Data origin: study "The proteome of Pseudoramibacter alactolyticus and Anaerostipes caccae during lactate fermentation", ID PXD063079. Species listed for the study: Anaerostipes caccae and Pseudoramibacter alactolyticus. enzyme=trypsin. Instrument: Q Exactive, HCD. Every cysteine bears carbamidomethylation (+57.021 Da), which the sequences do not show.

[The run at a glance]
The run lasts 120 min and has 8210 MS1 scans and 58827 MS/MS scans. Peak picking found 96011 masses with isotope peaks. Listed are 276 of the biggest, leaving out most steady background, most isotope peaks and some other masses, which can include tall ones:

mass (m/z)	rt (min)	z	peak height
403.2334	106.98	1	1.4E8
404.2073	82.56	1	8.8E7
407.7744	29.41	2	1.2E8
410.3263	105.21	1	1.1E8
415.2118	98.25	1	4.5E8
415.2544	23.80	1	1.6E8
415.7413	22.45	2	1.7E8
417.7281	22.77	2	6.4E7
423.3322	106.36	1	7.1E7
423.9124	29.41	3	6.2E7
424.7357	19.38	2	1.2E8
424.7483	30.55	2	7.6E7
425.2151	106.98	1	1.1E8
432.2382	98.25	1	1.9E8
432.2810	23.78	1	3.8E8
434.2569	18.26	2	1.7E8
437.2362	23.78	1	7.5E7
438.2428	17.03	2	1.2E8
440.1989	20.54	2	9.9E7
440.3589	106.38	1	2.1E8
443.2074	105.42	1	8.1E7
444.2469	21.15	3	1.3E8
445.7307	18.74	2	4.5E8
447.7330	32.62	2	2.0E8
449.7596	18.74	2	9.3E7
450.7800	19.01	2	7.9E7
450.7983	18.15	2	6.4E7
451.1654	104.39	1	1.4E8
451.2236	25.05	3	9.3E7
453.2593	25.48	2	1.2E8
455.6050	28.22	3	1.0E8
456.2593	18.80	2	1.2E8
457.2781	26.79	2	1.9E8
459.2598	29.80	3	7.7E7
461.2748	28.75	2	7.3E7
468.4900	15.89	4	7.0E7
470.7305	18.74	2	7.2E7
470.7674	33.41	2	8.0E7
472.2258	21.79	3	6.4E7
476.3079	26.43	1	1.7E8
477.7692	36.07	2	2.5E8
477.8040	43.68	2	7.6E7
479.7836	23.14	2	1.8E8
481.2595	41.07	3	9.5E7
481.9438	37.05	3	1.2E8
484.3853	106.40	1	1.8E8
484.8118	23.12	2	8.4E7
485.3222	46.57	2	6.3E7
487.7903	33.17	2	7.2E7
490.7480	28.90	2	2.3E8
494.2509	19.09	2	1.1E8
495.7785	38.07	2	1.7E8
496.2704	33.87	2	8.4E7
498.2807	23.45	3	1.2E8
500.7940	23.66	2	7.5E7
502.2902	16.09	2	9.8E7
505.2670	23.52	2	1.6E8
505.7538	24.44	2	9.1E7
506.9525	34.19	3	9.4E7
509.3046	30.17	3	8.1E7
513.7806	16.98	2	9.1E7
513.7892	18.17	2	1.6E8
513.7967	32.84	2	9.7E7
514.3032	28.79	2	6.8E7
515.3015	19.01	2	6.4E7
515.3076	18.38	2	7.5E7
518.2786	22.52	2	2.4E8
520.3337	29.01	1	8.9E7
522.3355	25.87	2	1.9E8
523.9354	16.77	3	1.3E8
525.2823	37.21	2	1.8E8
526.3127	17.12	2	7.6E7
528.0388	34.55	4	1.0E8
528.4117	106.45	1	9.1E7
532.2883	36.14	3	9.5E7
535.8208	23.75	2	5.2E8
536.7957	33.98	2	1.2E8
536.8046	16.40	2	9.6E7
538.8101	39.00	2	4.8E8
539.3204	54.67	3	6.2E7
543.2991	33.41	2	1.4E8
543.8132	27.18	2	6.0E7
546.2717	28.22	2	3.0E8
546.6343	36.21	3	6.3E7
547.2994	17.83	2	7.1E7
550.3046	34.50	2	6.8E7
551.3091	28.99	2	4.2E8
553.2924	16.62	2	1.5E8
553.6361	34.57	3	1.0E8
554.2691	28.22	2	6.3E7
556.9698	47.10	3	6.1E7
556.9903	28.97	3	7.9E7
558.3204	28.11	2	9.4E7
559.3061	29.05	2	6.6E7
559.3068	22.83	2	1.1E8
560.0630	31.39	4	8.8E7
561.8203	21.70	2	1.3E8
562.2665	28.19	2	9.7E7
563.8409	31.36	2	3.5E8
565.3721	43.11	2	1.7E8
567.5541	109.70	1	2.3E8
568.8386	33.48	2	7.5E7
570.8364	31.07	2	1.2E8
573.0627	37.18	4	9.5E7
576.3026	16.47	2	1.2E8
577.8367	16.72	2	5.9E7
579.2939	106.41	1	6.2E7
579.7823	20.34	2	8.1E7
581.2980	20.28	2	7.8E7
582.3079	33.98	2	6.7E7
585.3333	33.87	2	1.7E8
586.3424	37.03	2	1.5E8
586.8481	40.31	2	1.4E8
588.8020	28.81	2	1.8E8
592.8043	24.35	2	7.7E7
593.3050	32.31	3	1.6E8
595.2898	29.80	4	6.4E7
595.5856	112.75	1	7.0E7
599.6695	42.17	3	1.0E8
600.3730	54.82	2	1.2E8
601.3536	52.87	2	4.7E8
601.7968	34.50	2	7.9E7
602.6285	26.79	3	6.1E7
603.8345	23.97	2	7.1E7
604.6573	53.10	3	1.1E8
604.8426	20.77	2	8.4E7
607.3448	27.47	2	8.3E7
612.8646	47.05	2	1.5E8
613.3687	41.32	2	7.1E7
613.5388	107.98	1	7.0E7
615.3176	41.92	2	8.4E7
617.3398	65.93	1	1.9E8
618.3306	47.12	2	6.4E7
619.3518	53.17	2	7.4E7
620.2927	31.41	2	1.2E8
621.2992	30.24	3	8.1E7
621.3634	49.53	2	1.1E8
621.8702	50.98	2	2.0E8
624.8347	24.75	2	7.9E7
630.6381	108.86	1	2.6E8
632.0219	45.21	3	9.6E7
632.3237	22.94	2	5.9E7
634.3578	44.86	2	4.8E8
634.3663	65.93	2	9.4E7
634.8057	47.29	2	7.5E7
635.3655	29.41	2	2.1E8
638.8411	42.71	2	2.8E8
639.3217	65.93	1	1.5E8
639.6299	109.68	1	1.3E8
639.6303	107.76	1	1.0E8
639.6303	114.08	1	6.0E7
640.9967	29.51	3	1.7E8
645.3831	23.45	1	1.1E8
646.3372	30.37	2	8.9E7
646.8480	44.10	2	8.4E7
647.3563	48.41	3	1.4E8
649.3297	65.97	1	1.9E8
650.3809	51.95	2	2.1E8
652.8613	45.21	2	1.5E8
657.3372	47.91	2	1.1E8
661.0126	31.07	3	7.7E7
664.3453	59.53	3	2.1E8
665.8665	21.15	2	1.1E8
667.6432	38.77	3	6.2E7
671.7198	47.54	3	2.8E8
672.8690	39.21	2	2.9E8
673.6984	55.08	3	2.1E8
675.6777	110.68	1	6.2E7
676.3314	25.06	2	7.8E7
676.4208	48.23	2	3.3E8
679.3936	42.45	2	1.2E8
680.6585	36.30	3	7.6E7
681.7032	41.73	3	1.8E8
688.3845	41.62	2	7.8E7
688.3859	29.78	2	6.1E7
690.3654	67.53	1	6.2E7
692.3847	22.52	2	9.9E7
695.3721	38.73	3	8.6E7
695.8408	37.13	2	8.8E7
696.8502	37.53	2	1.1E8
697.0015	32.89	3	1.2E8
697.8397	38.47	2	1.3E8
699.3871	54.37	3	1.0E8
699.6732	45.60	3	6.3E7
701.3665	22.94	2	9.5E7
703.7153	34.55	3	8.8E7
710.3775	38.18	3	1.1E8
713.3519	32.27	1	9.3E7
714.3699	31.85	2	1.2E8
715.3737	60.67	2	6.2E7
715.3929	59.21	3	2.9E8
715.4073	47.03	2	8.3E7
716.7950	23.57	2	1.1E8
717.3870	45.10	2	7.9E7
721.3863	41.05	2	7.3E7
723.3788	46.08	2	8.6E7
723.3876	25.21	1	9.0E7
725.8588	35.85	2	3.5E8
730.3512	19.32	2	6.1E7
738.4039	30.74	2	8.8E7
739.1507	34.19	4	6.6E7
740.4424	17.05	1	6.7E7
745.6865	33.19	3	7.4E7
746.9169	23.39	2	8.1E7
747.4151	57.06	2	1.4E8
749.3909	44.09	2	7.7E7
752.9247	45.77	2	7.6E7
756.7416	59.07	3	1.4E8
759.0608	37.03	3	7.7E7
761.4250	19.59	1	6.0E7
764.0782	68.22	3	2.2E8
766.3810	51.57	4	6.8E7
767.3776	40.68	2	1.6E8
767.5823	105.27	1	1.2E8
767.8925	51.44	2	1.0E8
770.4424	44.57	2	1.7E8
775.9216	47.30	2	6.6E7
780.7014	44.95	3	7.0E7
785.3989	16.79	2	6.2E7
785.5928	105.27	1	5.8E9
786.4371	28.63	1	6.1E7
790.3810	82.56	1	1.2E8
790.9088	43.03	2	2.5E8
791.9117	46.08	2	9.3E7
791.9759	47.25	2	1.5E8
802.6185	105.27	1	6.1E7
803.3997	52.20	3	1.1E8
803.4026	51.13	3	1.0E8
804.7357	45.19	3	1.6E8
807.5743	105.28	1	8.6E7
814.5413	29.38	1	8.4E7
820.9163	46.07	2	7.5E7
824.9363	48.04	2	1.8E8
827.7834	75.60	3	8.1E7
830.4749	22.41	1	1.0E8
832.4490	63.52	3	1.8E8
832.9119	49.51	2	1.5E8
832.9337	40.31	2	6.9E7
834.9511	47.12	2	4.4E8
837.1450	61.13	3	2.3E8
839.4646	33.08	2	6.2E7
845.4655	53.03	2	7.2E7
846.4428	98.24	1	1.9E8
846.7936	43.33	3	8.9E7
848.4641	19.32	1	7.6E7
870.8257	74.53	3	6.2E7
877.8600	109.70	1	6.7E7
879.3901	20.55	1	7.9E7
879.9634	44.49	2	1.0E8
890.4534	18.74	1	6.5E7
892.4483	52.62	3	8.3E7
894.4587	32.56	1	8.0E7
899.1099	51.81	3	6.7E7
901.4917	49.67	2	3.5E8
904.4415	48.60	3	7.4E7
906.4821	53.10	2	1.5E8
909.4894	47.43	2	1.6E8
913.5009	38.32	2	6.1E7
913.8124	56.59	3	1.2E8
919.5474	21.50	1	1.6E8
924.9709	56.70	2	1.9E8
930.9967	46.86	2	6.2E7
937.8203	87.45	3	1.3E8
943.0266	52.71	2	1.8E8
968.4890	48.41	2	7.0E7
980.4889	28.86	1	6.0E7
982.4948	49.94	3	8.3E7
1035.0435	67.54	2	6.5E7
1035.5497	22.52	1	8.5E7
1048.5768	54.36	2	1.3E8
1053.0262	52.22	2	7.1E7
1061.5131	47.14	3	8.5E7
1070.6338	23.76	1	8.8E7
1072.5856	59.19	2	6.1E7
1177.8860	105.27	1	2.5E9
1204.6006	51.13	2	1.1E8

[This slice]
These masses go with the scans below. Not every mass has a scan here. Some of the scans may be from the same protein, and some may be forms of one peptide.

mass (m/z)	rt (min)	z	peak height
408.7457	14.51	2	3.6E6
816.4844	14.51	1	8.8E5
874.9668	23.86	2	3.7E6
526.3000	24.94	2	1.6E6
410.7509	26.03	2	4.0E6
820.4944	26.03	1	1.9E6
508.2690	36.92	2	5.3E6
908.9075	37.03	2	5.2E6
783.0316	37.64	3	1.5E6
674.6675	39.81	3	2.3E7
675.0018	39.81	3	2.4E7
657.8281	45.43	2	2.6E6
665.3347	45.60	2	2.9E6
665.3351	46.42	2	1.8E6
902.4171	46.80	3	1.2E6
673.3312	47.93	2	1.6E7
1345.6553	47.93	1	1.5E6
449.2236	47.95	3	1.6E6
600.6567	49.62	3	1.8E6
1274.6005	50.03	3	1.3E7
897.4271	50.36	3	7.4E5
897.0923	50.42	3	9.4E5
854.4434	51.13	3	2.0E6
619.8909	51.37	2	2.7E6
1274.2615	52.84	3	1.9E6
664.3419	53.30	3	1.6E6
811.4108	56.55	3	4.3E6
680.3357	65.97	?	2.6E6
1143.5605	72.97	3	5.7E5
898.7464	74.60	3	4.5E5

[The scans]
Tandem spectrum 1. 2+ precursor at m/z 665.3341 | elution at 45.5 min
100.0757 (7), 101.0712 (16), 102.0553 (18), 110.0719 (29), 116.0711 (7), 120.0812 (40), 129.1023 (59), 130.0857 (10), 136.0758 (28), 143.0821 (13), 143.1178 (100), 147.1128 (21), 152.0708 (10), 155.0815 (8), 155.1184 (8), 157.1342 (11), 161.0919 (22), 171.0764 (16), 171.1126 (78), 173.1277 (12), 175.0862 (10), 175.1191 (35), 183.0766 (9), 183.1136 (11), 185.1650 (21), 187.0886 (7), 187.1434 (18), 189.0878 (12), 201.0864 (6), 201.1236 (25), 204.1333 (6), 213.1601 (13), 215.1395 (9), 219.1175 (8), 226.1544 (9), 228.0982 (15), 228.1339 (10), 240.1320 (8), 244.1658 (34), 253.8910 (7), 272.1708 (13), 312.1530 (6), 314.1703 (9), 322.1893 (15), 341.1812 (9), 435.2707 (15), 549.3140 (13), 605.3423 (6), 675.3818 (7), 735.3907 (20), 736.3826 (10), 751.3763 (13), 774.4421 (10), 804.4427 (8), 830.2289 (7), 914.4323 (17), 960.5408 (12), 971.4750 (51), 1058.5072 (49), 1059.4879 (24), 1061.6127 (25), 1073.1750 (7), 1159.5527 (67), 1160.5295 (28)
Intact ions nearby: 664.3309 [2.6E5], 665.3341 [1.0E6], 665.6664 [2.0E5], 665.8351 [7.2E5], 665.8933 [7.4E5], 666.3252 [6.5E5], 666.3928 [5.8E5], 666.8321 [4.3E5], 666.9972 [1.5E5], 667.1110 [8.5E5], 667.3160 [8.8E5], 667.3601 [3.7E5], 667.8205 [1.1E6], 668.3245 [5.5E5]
Ranked matches:
  AVTSGYW[Oxidation]NLFR | moderate
From: Pyruvate:ferredoxin oxidoreductase (nifJ, B0MBA7, Anaerostipes caccae), if the peptide is right
Peak assignments: 143.12 a2+, 171.11 b2+, 1159.55 y9+, 971.48 y7+, 1058.51 y8+, 120.08 immonium F, 175.12 y1+, 244.17 a3+, 136.08 immonium Y, 201.12 internal-VT, 161.09 internal-TS-CO, 171.08 internal-TS-H2O, 322.19 y2+, 435.27 y3+, 549.31 y4+, 173.13 internal-VT-CO, 189.09 internal-TS, 183.11 internal-VT-H2O, 228.13 internal-NL, 341.18 b4-H2O+

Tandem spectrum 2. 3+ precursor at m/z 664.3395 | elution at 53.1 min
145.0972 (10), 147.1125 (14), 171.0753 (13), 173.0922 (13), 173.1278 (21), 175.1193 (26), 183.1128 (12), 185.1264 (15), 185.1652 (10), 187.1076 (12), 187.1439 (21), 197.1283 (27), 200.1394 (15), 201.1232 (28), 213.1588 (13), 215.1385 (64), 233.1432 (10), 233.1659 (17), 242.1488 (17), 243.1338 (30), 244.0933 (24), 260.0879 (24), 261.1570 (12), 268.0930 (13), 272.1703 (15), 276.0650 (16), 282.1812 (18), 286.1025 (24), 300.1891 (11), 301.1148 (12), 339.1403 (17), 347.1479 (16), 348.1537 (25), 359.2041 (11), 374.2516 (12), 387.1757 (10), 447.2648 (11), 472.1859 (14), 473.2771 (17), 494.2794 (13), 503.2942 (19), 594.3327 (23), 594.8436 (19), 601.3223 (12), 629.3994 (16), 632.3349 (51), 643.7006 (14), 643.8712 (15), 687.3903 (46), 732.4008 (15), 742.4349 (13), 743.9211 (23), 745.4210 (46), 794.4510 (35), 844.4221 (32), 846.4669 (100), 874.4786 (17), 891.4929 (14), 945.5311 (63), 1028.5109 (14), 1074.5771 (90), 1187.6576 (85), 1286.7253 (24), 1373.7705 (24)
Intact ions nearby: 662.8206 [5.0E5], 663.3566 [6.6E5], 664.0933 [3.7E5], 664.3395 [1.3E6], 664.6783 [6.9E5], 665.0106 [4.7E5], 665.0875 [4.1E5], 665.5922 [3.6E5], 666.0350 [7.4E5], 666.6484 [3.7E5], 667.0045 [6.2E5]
Ranked matches:
  GADCTISVLEVTLEEAKR | high
From: Glucose-1-phosphate adenylyltransferase (glgC, B0M9W0, Anaerostipes caccae)
Peak assignments: 846.47 y7+, 1074.58 y9+, 1187.66 y10+, 215.14 internal-TI, 945.53 y8+, 632.33 y5+, 745.42 y6+, 687.39 y12++, 794.45 y14++, 243.13 internal-LE, 201.12 internal-IS, 197.13 internal-TI-H2O, 175.12 y1+, 1286.73 y11+, 1373.77 y12+, 244.09 b3+, 594.33 y10++, 743.92 y13++, 187.14 internal-TI-CO, 173.13 internal-IS-CO, 503.29 y4+, 473.28 y8++, 874.48 y15++, 276.07 internal-DC, 643.87 y11++, 200.14 internal-AK, 213.16 internal-VL, 187.11 internal-SV, 374.25 y3+, 183.11 internal-IS-H2O, 185.17 internal-VL-CO

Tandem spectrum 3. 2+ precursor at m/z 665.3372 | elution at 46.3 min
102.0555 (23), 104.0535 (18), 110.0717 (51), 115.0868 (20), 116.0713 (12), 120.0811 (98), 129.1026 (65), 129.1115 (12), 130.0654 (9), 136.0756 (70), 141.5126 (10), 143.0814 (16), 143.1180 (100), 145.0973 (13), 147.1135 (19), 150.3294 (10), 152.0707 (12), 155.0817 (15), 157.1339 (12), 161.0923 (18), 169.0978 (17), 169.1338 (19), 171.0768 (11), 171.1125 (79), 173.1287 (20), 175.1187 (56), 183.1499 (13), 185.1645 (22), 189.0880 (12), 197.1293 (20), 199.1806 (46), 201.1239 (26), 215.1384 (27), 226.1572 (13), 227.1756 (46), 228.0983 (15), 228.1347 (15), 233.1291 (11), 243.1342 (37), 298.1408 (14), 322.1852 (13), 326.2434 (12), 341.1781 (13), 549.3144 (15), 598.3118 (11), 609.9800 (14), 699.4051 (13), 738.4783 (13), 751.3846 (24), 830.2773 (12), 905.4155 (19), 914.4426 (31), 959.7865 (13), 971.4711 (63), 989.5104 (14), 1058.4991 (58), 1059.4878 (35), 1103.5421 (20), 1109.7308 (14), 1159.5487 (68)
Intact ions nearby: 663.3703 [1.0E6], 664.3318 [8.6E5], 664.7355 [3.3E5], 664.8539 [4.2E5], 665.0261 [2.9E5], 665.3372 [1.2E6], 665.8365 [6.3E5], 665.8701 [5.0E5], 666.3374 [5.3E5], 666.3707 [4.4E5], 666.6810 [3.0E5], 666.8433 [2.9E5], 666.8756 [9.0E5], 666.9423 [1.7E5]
Ranked matches:
  AVTSGYW[Oxidation]NLFR | high
From: Pyruvate:ferredoxin oxidoreductase (nifJ, B0MBA7, Anaerostipes caccae)
Peak assignments: 143.12 a2+, 120.08 immonium F, 171.11 b2+, 136.08 immonium Y, 1159.55 y9+, 971.47 y7+, 1058.50 y8+, 175.12 y1+, 914.44 y6+, 201.12 internal-VT, 751.38 y5+, 173.13 internal-VT-CO, 161.09 internal-TS-CO, 549.31 y4+, 228.13 internal-NL, 322.19 y2+, 341.18 b4-H2O+, 129.11 immonium R, 189.09 internal-TS, 171.08 internal-TS-H2O

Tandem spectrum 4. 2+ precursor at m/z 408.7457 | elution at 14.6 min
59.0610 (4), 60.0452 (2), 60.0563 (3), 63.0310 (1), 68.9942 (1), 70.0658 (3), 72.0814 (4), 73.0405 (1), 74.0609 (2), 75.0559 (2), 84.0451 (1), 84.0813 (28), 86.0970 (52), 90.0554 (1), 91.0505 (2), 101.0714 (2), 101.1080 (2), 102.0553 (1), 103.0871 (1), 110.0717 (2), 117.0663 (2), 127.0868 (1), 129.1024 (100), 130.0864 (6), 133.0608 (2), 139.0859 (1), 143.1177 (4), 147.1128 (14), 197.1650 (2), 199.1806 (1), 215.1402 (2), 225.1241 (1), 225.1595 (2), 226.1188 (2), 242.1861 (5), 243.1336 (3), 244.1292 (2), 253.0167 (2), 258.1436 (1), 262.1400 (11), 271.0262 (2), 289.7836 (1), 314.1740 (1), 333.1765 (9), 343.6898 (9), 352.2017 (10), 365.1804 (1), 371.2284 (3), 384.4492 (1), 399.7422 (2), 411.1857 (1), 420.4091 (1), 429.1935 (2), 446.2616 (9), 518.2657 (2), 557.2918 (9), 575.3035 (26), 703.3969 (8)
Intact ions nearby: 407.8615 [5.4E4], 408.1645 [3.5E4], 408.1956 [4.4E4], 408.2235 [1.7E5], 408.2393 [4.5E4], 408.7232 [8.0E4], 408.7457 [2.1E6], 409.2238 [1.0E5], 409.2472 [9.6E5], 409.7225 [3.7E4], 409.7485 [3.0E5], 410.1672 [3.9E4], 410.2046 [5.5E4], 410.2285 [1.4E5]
Ranked matches:
  LKELADK | high
From: Pyruvate:ferredoxin oxidoreductase (nifJ, B0MBA7, Anaerostipes caccae)
Peak assignments: 129.10 y1-H2O+, 86.10 immonium L/I, 84.08 immonium K-NH3, 575.30 y5+, 147.11 y1+, 262.14 y2+, 352.20 y6++, 446.26 y4+, 343.69 y6-NH3++, 333.18 y3+, 557.29 y5-H2O+, 703.40 y6+, 130.09 y1-NH3+, 242.19 b2+, 243.13 internal-EL, 371.23 b3+, 101.11 immonium K, 244.13 y2-H2O+, 225.16 b2-NH3+, 215.14 internal-EL-CO, 399.74 prec-H2O++, 84.05 immonium E-H2O, 258.14 internal-KE, 102.06 immonium E, 225.12 internal-EL-H2O

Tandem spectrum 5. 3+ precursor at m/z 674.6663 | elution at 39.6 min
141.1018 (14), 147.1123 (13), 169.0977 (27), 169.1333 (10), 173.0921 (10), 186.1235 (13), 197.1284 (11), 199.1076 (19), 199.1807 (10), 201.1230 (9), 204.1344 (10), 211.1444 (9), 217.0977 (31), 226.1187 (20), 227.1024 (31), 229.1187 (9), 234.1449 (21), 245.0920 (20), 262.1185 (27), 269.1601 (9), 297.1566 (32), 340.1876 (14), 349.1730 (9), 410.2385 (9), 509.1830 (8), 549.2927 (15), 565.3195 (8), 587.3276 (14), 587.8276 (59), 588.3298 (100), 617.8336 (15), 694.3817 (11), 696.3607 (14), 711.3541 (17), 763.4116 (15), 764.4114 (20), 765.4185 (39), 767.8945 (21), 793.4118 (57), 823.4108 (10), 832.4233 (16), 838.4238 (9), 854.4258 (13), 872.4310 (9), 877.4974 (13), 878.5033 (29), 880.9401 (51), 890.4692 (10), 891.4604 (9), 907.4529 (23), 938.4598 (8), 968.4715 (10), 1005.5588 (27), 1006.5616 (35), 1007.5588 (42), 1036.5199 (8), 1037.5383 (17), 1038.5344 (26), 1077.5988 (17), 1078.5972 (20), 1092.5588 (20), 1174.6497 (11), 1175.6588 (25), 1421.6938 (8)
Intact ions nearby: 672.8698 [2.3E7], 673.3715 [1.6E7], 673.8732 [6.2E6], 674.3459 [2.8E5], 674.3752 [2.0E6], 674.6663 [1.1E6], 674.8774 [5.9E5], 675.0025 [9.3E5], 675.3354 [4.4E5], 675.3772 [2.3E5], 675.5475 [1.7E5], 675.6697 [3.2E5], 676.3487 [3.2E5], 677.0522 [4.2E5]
Ranked matches:
  FNPELAEEGKNPFSLDSK | very high
From: Pyruvate:ferredoxin oxidoreductase (nifJ, B0MBA7, Anaerostipes caccae)
Peak assignments: 793.41 y7+, 880.94 y16++, 262.12 b2+, 907.45 y8+, 234.14 y2+, 767.89 y14++, 1092.56 y10+, 245.09 b2-NH3+, 711.35 y13++, 832.42 y15++, 549.29 y5+, 340.19 internal-PEL, 696.36 y6+, 147.11 y1+, 823.41 y15-H2O++, 872.43 y16-NH3++, 349.17 y3+, 938.46 b17++, 1421.69 y13+

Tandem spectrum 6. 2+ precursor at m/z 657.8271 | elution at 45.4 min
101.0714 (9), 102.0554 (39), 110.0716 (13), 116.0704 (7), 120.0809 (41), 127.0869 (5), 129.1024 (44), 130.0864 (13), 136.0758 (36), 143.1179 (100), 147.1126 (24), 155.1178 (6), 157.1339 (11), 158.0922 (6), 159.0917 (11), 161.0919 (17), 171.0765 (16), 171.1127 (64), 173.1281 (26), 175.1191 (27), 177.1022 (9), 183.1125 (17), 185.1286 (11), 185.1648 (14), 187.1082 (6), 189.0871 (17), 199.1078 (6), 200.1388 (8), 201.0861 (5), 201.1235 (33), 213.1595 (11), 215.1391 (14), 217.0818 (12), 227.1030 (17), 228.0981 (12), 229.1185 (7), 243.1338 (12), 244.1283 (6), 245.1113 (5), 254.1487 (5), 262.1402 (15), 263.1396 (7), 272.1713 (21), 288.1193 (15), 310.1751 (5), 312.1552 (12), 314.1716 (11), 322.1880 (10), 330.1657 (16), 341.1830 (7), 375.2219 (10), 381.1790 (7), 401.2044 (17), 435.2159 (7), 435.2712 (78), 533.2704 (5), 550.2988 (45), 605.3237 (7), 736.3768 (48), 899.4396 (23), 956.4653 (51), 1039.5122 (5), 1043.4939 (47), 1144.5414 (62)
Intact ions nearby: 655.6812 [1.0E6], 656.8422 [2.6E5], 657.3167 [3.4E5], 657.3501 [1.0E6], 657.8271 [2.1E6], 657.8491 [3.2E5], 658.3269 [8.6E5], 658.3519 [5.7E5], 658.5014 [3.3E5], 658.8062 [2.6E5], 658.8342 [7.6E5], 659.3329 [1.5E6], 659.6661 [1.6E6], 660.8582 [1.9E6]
Compared with scan 3, this peptide measures about 15.02 Da lighter. The peaks in common include scan 3's b2+, y1+ and y2+. Moved by the same mass: that scan's y5+ to 736.38, y6+ to 899.44, y7+ to 956.47, y8+ to 1043.49, y9+ to 1144.54.
Ranked matches:
  AVTSGYWN[Deamidated]LFR | very high
From: Pyruvate:ferredoxin oxidoreductase (nifJ, B0MBA7, Anaerostipes caccae)
Peak assignments: 143.12 a2+, 435.27 y3+, 171.11 b2+, 1144.54 y9+, 956.47 y7+, 736.38 y5+, 1043.49 y8+, 550.30 y4+, 120.08 immonium F, 136.08 immonium Y, 201.12 internal-VT, 175.12 y1+, 173.13 internal-VT-CO, 899.44 y6+, 189.09 internal-TS, 161.09 internal-TS-CO, 183.11 internal-VT-H2O, 171.08 internal-TS-H2O, 159.09 immonium W, 322.19 y2+, 229.12 internal-N[Deamidated]L, 341.18 b4-H2O+, 158.09 y1-NH3+, 533.27 y4-NH3+, 254.15 b3-H2O+

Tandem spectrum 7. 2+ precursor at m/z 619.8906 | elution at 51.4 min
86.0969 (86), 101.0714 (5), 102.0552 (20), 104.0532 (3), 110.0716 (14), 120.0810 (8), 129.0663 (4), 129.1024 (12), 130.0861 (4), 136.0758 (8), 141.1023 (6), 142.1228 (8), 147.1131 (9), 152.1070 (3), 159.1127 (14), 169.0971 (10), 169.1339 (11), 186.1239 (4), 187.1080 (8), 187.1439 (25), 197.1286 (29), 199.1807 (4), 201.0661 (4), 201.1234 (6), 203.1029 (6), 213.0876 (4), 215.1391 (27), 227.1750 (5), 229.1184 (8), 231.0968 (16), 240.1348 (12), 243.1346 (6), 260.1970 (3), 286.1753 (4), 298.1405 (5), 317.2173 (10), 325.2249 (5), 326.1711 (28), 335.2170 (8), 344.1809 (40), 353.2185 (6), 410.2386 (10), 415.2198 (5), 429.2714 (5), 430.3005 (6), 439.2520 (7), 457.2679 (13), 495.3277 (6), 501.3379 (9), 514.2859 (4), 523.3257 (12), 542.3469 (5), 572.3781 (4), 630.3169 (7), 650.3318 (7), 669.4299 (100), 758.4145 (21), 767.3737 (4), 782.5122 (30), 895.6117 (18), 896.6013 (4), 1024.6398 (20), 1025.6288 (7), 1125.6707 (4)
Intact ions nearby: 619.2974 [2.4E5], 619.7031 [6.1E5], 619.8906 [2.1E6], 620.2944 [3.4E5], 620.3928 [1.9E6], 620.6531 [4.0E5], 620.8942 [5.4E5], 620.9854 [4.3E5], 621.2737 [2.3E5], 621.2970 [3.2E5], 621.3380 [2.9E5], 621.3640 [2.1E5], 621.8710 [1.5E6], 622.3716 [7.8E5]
Ranked matches:
  LTELLPAALGLK | very high
From: carbonic anhydrase (cah, B0MC13, Anaerostipes caccae)
Peak assignments: 669.43 y7+, 86.10 immonium L/I, 344.18 b3+, 782.51 y8+, 197.13 b2-H2O+, 326.17 b3-H2O+, 215.14 b2+, 187.14 a2+, 1024.64 y10+, 102.06 immonium E, 895.61 y9+, 231.10 internal-TE, 457.27 b4+, 523.33 internal-PAALGL, 129.10 y1-H2O+, 240.13 internal-PAA, 169.10 internal-PA, 317.22 y3+, 410.24 internal-PAALG, 147.11 y1+, 501.34 y5+, 335.22 y7++, 439.25 b4-H2O+, 430.30 y4+, 353.22 internal-LPAA, 243.13 internal-EL, 141.10 internal-PA-CO, 203.10 internal-TE-CO, 429.27 a4+, 227.18 internal-LL, 572.38 y6+, 130.09 y1-NH3+, 1125.67 y11+, 213.09 internal-TE-H2O, 199.18 internal-LL-CO, 260.20 y2+

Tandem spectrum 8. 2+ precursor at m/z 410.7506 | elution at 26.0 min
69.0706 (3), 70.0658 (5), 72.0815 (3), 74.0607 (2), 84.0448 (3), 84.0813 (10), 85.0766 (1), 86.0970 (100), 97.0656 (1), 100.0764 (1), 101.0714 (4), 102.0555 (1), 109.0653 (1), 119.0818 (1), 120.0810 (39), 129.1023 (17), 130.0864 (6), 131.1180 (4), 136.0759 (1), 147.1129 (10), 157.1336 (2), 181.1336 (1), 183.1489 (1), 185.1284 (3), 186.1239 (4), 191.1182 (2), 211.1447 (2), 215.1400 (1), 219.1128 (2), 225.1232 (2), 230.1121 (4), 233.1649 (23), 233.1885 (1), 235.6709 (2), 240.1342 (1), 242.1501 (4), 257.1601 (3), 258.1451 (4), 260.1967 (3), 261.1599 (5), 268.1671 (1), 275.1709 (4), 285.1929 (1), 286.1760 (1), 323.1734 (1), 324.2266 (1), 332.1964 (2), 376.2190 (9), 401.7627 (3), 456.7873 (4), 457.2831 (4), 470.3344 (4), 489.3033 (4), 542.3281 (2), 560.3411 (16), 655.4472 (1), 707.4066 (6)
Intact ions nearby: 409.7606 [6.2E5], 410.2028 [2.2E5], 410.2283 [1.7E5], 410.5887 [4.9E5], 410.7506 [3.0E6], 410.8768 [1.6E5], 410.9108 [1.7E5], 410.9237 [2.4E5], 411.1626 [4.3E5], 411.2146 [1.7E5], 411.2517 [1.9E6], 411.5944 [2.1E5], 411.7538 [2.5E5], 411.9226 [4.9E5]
Ranked matches:
  LFALTQK | very high
From: Glucose-1-phosphate adenylyltransferase (glgC, B0M9W0, Anaerostipes caccae)
Peak assignments: 86.10 immonium L/I, 120.08 immonium F, 233.16 a2+, 129.10 y1-H2O+, 560.34 y5+, 147.11 y1+, 84.08 immonium K-NH3, 376.22 y3+, 130.09 y1-NH3+, 707.41 y6+, 261.16 b2+, 101.07 immonium Q, 258.15 y2-NH3+, 489.30 y4+, 230.11 internal-TQ, 275.17 y2+, 185.13 internal-AL, 84.04 immonium Q-NH3, 257.16 y2-H2O+, 332.20 b3+, 157.13 internal-AL-CO, 191.12 internal-FA-CO, 219.11 internal-FA, 542.33 y5-H2O+, 74.06 immonium T, 268.17 internal-ALT-H2O, 215.14 internal-LT, 286.18 internal-ALT

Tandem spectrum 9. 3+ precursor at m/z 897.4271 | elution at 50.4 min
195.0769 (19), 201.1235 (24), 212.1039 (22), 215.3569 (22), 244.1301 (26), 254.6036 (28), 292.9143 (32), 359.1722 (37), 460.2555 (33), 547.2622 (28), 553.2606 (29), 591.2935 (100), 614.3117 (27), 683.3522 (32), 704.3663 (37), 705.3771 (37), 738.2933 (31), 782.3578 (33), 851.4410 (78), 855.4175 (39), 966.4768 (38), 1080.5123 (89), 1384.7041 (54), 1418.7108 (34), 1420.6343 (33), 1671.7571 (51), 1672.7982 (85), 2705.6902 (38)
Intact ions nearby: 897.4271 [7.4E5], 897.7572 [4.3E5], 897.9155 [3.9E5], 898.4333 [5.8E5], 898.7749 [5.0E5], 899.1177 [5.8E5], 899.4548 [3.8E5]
Ranked matches:
  NPFSLDSKEPTTEYNDFIMGEVR at M+1 | high
From: Pyruvate:ferredoxin oxidoreductase (nifJ, B0MBA7, Anaerostipes caccae)
Peak assignments: 591.29 y5+, 1080.51 y9+, 851.44 y7+, 1671.76 y14+, 966.48 y8+, 359.17 b3+, 704.37 y6+, 460.26 y4+, 201.12 internal-SL, 212.10 b2+, 195.08 b2-NH3+

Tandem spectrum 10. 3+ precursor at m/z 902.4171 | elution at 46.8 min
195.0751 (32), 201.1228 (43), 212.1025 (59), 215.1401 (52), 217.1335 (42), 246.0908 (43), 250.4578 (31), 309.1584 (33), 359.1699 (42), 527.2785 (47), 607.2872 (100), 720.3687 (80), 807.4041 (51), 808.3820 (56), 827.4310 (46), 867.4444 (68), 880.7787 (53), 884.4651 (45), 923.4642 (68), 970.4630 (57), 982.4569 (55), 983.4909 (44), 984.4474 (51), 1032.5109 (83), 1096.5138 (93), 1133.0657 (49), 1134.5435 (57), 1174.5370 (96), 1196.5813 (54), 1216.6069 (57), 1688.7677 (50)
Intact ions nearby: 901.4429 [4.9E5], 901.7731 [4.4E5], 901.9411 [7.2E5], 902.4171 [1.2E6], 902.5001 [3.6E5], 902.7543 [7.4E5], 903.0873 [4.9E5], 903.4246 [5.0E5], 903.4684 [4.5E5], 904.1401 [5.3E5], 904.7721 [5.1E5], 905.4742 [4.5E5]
Ranked matches:
  NPFSLDSKEPTTEYNDFIM[Oxidation]GEVR | high
From: Pyruvate:ferredoxin oxidoreductase (nifJ, B0MBA7, Anaerostipes caccae)
Peak assignments: 607.29 y5+, 1096.51 y9+, 1032.51 y9-CH4SO+, 720.37 y6+, 867.44 y7+, 212.10 b2+, 1216.61 b11+, 982.46 y8+, 984.45 b17-H2O++, 359.17 b3+, 195.08 b2-NH3+

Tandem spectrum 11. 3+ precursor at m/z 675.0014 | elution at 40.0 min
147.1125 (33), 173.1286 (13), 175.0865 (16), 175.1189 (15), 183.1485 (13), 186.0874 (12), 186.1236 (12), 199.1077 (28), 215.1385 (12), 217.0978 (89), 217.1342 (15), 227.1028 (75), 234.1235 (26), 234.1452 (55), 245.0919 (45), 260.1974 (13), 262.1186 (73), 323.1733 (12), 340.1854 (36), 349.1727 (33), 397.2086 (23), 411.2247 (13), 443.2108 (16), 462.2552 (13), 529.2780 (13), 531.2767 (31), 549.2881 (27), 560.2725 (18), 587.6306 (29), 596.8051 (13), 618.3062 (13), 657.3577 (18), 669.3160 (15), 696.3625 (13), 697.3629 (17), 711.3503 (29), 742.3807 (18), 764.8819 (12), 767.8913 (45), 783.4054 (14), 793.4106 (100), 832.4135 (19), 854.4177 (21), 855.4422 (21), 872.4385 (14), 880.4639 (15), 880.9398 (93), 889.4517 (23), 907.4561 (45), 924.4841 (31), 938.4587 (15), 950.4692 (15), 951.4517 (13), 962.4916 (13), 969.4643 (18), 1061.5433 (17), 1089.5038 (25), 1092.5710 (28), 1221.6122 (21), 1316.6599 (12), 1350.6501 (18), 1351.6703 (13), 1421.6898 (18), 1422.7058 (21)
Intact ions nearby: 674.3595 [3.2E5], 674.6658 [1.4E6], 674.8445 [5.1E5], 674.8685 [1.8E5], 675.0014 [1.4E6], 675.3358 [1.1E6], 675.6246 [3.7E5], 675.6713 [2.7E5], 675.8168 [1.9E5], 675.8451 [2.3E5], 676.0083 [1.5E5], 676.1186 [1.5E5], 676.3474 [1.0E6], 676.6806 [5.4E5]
Ranked matches:
  FNPELAEEGKNPFSLDSK at M+1 | very high
From: Pyruvate:ferredoxin oxidoreductase (nifJ, B0MBA7, Anaerostipes caccae)
Peak assignments: 793.41 y7+, 880.94 y16++, 227.10 internal-PE, 262.12 b2+, 234.15 y2+, 245.09 b2-NH3+, 767.89 y14++, 907.46 y8+, 340.19 internal-PEL, 147.11 y1+, 349.17 y3+, 531.28 y5-H2O+, 711.35 y13++, 587.63 y16+++, 199.11 internal-PE-CO, 1092.57 y10+, 549.29 y5+, 234.12 a2+, 397.21 y7++, 1221.61 y11+, 832.41 y15++, 1421.69 y13+, 1350.65 y12+, 560.27 internal-PFSLD, 697.36 y6+ 13C, 443.21 internal-ELAE, 462.26 y4+, 696.36 y6+, 411.22 internal-PELA, 186.12 internal-GK

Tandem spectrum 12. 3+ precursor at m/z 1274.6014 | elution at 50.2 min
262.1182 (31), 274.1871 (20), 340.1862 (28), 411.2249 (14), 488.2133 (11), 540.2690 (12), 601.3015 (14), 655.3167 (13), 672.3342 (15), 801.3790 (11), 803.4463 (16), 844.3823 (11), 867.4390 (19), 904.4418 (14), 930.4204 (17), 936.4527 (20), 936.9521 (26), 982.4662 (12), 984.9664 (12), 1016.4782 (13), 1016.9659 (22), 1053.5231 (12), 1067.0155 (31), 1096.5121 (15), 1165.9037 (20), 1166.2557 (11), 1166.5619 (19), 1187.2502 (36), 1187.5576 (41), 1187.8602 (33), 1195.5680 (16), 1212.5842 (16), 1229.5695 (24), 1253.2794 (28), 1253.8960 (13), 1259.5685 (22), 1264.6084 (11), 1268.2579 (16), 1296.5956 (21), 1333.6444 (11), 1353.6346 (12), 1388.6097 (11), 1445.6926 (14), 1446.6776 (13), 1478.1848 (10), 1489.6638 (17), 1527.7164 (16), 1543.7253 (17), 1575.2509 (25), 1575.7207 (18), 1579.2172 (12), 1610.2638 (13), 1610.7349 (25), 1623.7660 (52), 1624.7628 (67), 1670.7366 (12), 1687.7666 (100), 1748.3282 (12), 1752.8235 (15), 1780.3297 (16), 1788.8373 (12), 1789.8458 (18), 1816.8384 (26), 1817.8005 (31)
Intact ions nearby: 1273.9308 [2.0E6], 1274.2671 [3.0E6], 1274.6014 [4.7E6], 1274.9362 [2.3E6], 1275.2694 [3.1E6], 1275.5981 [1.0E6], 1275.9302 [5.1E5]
Ranked matches:
  FNPELAEEGKNPFSLDSKEPTTEYNDFIM[Oxidation]GEVR at M+2 | very high
From: Pyruvate:ferredoxin oxidoreductase (nifJ, B0MBA7, Anaerostipes caccae)
Peak assignments: 1687.77 y14+, 1624.76 y14-CH4SO+ 13C, 1623.77 y14-CH4SO+, 262.12 b2+, 1067.02 b19++, 340.19 internal-PEL, 1816.84 y15+, 1229.57 b11+, 1259.57 y10+, 274.19 y2+, 867.44 y7+, 1789.85 b16+ 13C, 930.42 b8+, 1543.73 b14-NH3+, 1489.66 y12+, 1268.26 prec-NH3+++, 803.45 y7-CH4SO+, 1195.57 y10-CH4SO+, 1096.51 y9+, 672.33 b6+, 411.22 internal-PELA, 1445.69 y25++, 601.30 b5+, 1016.48 y17++, 655.32 b6-NH3+, 1610.26 y28++, 982.47 y8+, 1788.84 b16+, 1353.63 b24-H2O++, 540.27 internal-PELAE, 1670.74 y14-NH3+, 801.38 b7+, 488.21 b4+, 1388.61 y11+, 844.38 y14++

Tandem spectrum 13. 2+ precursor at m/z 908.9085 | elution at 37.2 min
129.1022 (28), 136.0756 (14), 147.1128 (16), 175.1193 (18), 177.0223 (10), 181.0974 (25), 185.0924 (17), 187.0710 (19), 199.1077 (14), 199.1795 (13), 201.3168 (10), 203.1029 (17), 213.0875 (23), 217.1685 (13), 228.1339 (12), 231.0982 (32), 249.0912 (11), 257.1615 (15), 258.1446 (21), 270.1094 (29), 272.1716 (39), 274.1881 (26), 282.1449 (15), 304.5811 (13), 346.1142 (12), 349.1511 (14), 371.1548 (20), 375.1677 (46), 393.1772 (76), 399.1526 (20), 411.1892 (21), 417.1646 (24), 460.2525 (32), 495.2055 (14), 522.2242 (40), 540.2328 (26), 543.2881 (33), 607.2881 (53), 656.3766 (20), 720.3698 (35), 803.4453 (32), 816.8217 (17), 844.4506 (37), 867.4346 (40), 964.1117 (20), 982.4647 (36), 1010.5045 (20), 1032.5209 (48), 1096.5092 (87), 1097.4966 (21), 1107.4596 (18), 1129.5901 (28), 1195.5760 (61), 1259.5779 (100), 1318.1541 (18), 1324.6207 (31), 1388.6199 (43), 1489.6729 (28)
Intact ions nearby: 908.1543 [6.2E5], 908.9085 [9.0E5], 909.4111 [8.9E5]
Relative to scan 10, the neutral mass is about 888.43 Da lighter. Recurring here: scan 10's y5+, y6+, y7+, y8+ and y9+.
Ranked matches:
  EPTTEYNDFIM[Oxidation]GEVR | very high
From: Pyruvate:ferredoxin oxidoreductase (nifJ, B0MBA7, Anaerostipes caccae)
Peak assignments: 1259.58 y10+, 1096.51 y9+, 1195.58 y10-CH4SO+, 607.29 y5+, 1388.62 y11+, 867.43 y7+, 982.46 y8+, 720.37 y6+, 543.29 y5-CH4SO+, 803.45 y7-CH4SO+, 460.25 y4+, 1324.62 y11-CH4SO+, 1489.67 y12+, 540.23 b5-H2O+, 274.19 y2+, 411.19 b4-H2O+, 656.38 y6-CH4SO+, 175.12 y1+, 257.16 y2-NH3+, 136.08 immonium Y, 199.11 a2+

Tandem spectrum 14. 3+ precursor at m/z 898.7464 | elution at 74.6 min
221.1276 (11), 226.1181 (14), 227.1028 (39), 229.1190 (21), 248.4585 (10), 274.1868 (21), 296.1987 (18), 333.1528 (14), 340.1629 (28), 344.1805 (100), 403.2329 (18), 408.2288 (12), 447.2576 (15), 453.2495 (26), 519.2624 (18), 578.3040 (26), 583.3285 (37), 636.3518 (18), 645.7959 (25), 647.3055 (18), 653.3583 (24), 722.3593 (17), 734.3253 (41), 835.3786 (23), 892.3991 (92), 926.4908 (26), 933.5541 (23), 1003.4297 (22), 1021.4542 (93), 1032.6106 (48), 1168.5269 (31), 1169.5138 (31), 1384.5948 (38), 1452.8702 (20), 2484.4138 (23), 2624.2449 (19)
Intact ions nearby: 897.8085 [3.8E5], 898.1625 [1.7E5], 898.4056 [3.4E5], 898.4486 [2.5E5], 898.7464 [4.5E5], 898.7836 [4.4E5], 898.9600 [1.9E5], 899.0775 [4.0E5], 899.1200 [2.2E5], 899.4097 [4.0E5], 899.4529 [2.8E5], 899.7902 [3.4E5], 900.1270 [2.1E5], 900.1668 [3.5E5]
Ranked matches: no reliable match

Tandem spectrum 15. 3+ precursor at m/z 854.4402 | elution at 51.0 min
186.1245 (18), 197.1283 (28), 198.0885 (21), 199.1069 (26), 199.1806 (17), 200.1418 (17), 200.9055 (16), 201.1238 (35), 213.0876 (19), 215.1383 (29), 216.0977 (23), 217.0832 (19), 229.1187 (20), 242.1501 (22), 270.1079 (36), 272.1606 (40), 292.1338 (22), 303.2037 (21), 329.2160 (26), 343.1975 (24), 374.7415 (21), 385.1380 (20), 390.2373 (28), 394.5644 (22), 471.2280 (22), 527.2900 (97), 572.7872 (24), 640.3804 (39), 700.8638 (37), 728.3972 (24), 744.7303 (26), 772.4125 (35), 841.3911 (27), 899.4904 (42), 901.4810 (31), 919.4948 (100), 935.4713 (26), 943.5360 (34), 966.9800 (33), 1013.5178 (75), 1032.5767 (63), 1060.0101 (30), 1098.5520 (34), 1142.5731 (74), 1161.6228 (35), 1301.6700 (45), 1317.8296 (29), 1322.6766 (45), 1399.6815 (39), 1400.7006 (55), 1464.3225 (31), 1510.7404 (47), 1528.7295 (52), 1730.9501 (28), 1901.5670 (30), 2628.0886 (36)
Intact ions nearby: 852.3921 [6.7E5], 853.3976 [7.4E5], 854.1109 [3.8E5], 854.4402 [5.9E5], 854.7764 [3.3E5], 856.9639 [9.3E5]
Ranked matches:
  KSIIADGSFIEGTVENCVIHSGVK at M+1 | very high
From: Glucose-1-phosphate adenylyltransferase (glgC, B0M9W0, Anaerostipes caccae)
Peak assignments: 919.49 b9+, 527.29 y5+, 1013.52 y9+, 1142.57 y10+, 1032.58 b10+, 1528.73 y14+, 1510.74 y14-H2O+, 1301.67 b13-H2O+, 899.49 y8+, 640.38 y6+, 1399.68 y13+, 700.86 b14-H2O++, 201.12 internal-SI, 1161.62 b11+, 772.41 b8+, 966.98 y18++, 901.48 b9-H2O+, 1060.01 y20++, 390.24 y4+, 199.11 b2-NH3+, 329.22 b3+, 343.20 b7++, 572.79 b11-NH3++, 303.20 y3+, 229.12 internal-VE

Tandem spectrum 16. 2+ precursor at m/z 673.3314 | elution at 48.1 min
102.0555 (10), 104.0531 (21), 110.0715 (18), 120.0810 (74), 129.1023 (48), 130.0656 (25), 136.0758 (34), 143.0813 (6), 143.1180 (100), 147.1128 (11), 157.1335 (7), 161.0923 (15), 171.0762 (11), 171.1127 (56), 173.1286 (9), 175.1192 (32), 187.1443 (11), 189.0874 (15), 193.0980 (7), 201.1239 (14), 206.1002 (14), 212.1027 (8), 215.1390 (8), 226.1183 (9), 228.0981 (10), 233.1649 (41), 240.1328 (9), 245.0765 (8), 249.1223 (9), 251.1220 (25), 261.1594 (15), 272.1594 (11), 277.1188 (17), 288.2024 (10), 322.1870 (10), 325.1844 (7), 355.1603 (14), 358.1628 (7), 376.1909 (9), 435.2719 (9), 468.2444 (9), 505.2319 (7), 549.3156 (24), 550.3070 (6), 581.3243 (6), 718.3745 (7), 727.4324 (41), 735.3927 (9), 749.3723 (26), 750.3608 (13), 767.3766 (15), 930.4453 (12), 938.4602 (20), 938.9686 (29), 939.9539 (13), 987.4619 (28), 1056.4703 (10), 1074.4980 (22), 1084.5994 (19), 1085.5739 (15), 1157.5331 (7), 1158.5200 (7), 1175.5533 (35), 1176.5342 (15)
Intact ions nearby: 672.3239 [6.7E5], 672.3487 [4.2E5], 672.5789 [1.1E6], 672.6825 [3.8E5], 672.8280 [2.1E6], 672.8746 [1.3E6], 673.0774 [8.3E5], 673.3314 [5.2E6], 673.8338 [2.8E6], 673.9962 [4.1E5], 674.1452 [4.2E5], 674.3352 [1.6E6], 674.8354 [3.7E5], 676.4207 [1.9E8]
Against scan 3, this peptide measures about 15.99 Da heavier. Shared peaks include that scan's b2+, y1+, y2+ and y4+. Moved by the same mass: that scan's y5+ to 767.38, y6+ to 930.45, y7+ to 987.46, y8+ to 1074.50, y9+ to 1175.55.
Ranked matches:
  AVTSGYW[Dioxidation]NLFR | high
From: Pyruvate:ferredoxin oxidoreductase (nifJ, B0MBA7, Anaerostipes caccae)
Peak assignments: 143.12 a2+, 120.08 immonium F, 171.11 b2+, 233.16 internal-LF-CO, 1175.55 y9+, 136.08 immonium Y, 175.12 y1+, 987.46 y7+, 549.32 y4+, 1074.50 y8+, 767.38 y5+, 261.16 internal-LF, 189.09 internal-TS, 161.09 internal-TS-CO, 201.12 internal-VT, 750.36 y5-NH3+, 930.45 y6+, 272.16 b3+, 171.08 internal-TS-H2O, 322.19 y2+, 435.27 y3+, 173.13 internal-VT-CO, 1158.52 y9-NH3+, 1157.53 y9-H2O+

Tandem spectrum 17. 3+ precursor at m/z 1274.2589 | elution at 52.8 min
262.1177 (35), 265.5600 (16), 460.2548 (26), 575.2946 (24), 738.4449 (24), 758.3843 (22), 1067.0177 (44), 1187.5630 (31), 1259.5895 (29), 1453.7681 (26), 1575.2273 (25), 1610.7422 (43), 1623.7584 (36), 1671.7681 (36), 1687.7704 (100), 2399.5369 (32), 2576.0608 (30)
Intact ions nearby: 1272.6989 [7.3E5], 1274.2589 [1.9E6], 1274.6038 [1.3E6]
Ranked matches:
  FNPELAEEGKN[Deamidated]PFSLDSKEPTTEYNDFIM[Oxidation]GEVR | low
From: Pyruvate:ferredoxin oxidoreductase (nifJ, B0MBA7, Anaerostipes caccae), if the peptide is right
Peak assignments: 1687.77 y14+, 1610.74 y28++, 262.12 b2+, 1259.59 y10+, 460.25 y4+, 1575.23 y27++

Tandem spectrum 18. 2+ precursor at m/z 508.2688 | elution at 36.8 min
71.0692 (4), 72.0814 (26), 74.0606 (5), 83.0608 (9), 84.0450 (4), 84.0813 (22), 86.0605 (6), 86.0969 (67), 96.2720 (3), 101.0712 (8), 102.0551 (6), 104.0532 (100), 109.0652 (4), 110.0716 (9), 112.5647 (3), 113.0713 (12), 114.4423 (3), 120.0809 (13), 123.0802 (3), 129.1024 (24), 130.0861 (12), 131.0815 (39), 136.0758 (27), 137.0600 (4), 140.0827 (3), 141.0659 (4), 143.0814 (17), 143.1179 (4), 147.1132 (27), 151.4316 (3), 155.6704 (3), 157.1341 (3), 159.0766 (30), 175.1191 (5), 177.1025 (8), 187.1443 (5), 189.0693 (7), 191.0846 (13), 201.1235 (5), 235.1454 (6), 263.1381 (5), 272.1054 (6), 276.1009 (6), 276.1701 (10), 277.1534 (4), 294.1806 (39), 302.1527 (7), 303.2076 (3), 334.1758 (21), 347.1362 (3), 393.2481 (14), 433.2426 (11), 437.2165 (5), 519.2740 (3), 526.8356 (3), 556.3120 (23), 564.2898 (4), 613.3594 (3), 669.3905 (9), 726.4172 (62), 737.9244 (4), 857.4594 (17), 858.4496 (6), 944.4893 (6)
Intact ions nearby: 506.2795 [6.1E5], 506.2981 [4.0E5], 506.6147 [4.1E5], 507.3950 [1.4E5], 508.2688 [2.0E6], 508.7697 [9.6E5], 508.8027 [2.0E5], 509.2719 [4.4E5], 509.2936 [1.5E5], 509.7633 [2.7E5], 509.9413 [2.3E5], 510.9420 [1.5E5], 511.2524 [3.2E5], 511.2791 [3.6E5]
Ranked matches:
  ASMGIYVFK | very high
From: Glucose-1-phosphate adenylyltransferase (glgC, B0M9W0, Anaerostipes caccae)
Peak assignments: 104.05 immonium M, 86.10 immonium L/I, 726.42 y6+, 131.08 a2+, 294.18 y2+, 159.08 b2+, 136.08 immonium Y, 147.11 y1+, 72.08 immonium V, 129.10 y1-H2O+, 556.31 y4+, 84.08 immonium K-NH3, 334.18 internal-GIY, 857.46 y7+, 393.25 y3+, 120.08 immonium F, 130.09 y1-NH3+, 433.24 internal-GIYV, 276.17 y2-H2O+, 669.39 y5+, 189.07 internal-MG, 302.15 internal-MGI, 944.49 y8+, 235.15 internal-YV-CO, 272.11 b3-H2O+, 276.10 internal-SMG, 263.14 internal-YV, 277.15 y2-NH3+, 141.07 b2-H2O+, 347.14 b4+

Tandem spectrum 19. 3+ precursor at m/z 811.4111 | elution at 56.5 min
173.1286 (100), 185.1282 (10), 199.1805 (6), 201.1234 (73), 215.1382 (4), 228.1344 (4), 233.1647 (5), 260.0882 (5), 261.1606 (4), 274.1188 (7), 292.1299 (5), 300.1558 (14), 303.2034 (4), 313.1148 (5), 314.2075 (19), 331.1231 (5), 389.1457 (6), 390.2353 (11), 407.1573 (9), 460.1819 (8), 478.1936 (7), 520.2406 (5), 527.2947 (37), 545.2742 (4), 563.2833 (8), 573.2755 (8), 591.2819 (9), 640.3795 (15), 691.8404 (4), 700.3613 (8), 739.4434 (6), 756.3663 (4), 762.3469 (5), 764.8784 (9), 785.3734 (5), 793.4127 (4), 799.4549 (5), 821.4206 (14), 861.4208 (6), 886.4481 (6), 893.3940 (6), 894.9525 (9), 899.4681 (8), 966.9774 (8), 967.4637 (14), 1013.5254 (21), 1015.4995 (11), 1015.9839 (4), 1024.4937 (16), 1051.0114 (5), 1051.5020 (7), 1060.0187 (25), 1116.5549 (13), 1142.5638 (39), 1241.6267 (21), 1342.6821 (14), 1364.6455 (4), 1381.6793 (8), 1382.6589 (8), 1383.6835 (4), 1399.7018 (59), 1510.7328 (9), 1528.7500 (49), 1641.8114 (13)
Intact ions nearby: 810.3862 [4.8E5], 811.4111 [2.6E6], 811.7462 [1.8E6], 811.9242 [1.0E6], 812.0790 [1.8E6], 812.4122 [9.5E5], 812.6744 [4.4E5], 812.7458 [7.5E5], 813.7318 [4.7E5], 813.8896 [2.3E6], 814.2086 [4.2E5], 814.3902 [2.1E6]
Ranked matches:
  SIIADGSFIEGTVENCVIHSGVK | very high
From: Glucose-1-phosphate adenylyltransferase (glgC, B0M9W0, Anaerostipes caccae)
Peak assignments: 173.13 a2+, 201.12 b2+, 1399.70 y13+, 1528.75 y14+, 1142.56 y10+, 527.29 y5+, 1060.02 y20++, 1013.53 y9+, 1241.63 y11+, 314.21 b3+, 1024.49 y19++, 640.38 y6+, 821.42 y15++, 1342.68 y12+, 300.16 internal-IAD, 1641.81 y15+, 1116.55 y21++, 390.24 y4+, 1015.50 b10-H2O+, 185.13 internal-IA, 1510.73 y14-H2O+, 894.95 y16++, 407.16 internal-DGSF, 764.88 y14++, 1381.68 y13-H2O+, 700.36 y13++, 1382.66 y13-NH3+, 899.47 y8+, 966.98 y18++, 274.12 internal-GSF-H2O, 1051.50 y20-NH3++, 739.44 y7+, 886.45 y16-NH3++, 233.16 internal-FI-CO, 260.09 internal-DGS, 331.12 internal-ADGS, 292.13 internal-GSF, 1051.01 y20-H2O++, 691.84 y13-NH3++, 261.16 internal-FI, 303.20 y3+, 1015.98 y19-NH3++, 756.37 y14-NH3++

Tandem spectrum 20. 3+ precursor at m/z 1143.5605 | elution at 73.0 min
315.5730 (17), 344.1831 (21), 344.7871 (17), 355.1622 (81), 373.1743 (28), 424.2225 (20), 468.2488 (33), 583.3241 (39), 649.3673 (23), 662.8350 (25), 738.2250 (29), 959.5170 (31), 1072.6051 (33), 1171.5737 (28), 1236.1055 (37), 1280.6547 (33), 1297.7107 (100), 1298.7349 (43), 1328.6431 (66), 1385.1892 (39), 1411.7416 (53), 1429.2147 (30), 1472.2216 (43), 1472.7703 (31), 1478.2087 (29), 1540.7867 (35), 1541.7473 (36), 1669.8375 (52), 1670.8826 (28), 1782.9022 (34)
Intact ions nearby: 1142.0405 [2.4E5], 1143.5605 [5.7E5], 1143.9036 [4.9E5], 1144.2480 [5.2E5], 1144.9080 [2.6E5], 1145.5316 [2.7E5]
Ranked matches:
  DVGTISSLWEANMELLEENPQLNLNDDKLK | high
From: Glucose-1-phosphate adenylyltransferase (glgC, B0M9W0, Anaerostipes caccae)
Peak assignments: 1297.71 y11+, 355.16 b4-H2O+, 1328.64 y22++, 1411.74 y12+, 1669.84 y14+, 1472.22 y25++, 1385.19 y23++, 1540.79 y13+, 1782.90 y15+, 1072.61 y9+, 468.25 b5-H2O+, 959.52 y8+, 373.17 b4+, 649.37 y11++

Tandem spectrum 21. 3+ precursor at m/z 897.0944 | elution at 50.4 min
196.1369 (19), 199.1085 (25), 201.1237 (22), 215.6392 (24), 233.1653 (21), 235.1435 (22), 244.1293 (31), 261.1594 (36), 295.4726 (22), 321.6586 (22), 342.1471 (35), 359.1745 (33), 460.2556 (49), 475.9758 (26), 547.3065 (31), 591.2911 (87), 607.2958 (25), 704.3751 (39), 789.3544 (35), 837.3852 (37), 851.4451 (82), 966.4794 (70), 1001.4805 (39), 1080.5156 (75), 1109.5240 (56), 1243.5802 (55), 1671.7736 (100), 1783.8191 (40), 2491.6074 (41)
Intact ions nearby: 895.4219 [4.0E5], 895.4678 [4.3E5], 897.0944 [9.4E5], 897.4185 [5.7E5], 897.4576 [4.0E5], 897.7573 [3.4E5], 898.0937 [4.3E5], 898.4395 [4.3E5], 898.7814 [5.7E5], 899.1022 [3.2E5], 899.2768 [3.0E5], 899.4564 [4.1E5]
Ranked matches:
  NPFSLDSKEPTTEYNDFIMGEVR | high
From: Pyruvate:ferredoxin oxidoreductase (nifJ, B0MBA7, Anaerostipes caccae)
Peak assignments: 1671.77 y14+, 591.29 y5+, 851.45 y7+, 1080.52 y9+, 966.48 y8+, 1243.58 y10+, 460.26 y4+, 1783.82 y15-NH3+, 704.38 y6+, 261.16 internal-FI, 342.15 b3-NH3+, 359.17 b3+, 199.11 internal-PT, 201.12 internal-SL, 233.17 internal-FI-CO

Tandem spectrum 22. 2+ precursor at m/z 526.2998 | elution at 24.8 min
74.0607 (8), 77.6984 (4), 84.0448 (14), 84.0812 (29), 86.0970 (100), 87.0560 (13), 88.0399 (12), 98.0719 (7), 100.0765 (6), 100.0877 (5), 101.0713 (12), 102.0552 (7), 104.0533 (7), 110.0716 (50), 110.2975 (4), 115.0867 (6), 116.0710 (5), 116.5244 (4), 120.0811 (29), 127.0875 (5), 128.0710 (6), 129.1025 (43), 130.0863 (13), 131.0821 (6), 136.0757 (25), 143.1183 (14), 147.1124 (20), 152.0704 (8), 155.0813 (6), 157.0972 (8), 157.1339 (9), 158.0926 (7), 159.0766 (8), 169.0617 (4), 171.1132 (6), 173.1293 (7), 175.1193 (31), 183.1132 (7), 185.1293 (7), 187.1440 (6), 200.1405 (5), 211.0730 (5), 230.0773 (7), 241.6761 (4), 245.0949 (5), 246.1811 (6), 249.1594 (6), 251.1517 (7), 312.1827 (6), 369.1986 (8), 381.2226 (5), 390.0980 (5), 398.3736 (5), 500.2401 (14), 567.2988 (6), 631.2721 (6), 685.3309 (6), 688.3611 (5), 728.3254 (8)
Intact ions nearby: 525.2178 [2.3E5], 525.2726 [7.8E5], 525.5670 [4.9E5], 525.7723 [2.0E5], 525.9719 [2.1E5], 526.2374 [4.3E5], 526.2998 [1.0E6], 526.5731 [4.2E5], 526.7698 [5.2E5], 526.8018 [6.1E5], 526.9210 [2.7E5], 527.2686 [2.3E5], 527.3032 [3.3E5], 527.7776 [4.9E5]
Ranked matches: no peptide assigned

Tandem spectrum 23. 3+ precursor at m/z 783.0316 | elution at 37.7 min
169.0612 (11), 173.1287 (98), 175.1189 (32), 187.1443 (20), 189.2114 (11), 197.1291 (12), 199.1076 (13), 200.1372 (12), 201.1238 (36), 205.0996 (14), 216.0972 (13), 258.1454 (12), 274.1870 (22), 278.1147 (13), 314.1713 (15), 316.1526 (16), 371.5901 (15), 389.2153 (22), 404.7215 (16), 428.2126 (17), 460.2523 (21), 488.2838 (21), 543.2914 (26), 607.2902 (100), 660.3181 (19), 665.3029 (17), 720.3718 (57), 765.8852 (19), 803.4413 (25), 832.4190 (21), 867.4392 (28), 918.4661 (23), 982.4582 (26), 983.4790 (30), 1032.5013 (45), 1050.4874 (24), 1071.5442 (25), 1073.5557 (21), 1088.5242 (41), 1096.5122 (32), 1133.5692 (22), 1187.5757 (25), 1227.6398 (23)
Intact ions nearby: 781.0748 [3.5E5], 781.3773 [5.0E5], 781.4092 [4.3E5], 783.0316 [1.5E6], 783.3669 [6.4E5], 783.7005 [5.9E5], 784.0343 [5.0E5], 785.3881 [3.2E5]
Relative to scan 10, this peptide measures about 358.16 Da lighter. The peaks in common include scan 10's y5+, y6+, y7+, y8+ and y9+.
Ranked matches:
  SLDSKEPTTEYNDFIM[Oxidation]GEVR | very high
From: Pyruvate:ferredoxin oxidoreductase (nifJ, B0MBA7, Anaerostipes caccae)
Peak assignments: 607.29 y5+, 173.13 a2+, 720.37 y6+, 1088.52 b10+, 201.12 b2+, 175.12 y1+, 1096.51 y9+, 867.44 y7+, 543.29 y5-CH4SO+, 982.46 y8+, 803.44 y7-CH4SO+, 918.47 y8-CH4SO+, 274.19 y2+, 460.25 y4+, 660.32 b6+, 316.15 b3+, 199.11 internal-PT, 278.11 internal-YN, 258.15 internal-KE

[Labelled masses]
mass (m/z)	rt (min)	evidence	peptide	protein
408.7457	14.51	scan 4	LKELADK	nifJ
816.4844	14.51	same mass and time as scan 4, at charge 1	LKELADK	nifJ
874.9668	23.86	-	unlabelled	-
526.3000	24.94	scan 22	unlabelled	-
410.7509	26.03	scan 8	LFALTQK	glgC
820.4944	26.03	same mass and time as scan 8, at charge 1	LFALTQK	glgC
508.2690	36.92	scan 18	ASMGIYVFK	glgC
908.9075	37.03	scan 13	EPTTEYNDFIM[Oxidation]GEVR	nifJ
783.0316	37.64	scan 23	SLDSKEPTTEYNDFIM[Oxidation]GEVR	nifJ
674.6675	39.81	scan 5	FNPELAEEGKNPFSLDSK	nifJ
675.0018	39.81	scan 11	FNPELAEEGKNPFSLDSK at M+1	nifJ
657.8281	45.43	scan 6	AVTSGYWN[Deamidated]LFR	nifJ
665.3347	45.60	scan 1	AVTSGYW[Oxidation]NLFR (uncertain)	nifJ, if the peptide is right
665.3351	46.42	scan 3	AVTSGYW[Oxidation]NLFR	nifJ
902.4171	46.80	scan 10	NPFSLDSKEPTTEYNDFIM[Oxidation]GEVR	nifJ
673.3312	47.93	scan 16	AVTSGYW[Dioxidation]NLFR	nifJ
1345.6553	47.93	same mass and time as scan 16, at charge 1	AVTSGYW[Dioxidation]NLFR	nifJ
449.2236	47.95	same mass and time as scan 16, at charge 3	AVTSGYW[Dioxidation]NLFR	nifJ
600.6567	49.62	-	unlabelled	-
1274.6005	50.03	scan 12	FNPELAEEGKNPFSLDSKEPTTEYNDFIM[Oxidation]GEVR at M+2	nifJ
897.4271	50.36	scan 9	NPFSLDSKEPTTEYNDFIMGEVR at M+1	nifJ
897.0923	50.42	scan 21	NPFSLDSKEPTTEYNDFIMGEVR	nifJ
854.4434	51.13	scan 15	KSIIADGSFIEGTVENCVIHSGVK at M+1	glgC
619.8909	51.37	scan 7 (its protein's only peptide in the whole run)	LTELLPAALGLK	cah (rests on one peptide)
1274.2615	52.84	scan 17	FNPELAEEGKN[Deamidated]PFSLDSKEPTTEYNDFIM[Oxidation]GEVR (uncertain)	nifJ, if the peptide is right
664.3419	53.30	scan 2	GADCTISVLEVTLEEAKR	glgC
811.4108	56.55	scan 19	SIIADGSFIEGTVENCVIHSGVK	glgC
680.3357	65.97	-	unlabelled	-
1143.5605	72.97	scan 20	DVGTISSLWEANMELLEENPQLNLNDDKLK	glgC
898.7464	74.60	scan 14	unlabelled	-

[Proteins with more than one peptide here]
- Scans 2, 8, 15, 18, 19 and 20: 6 peptides of Glucose-1-phosphate adenylyltransferase (glgC, B0M9W0, Anaerostipes caccae). These scans cover residues 20-26, 147-164, 191-199, 246-275 and 296-319 of its 394 residues.
- Scans 3, 4, 5, 6, 9, 10, 11, 12, 13, 16, 21 and 23: 7 peptides of Pyruvate:ferredoxin oxidoreductase (nifJ, B0MBA7, Anaerostipes caccae). These scans cover residues 1095-1138 and 1168-1174 of its 1174 residues. Scans 1 and 17 may belong here too.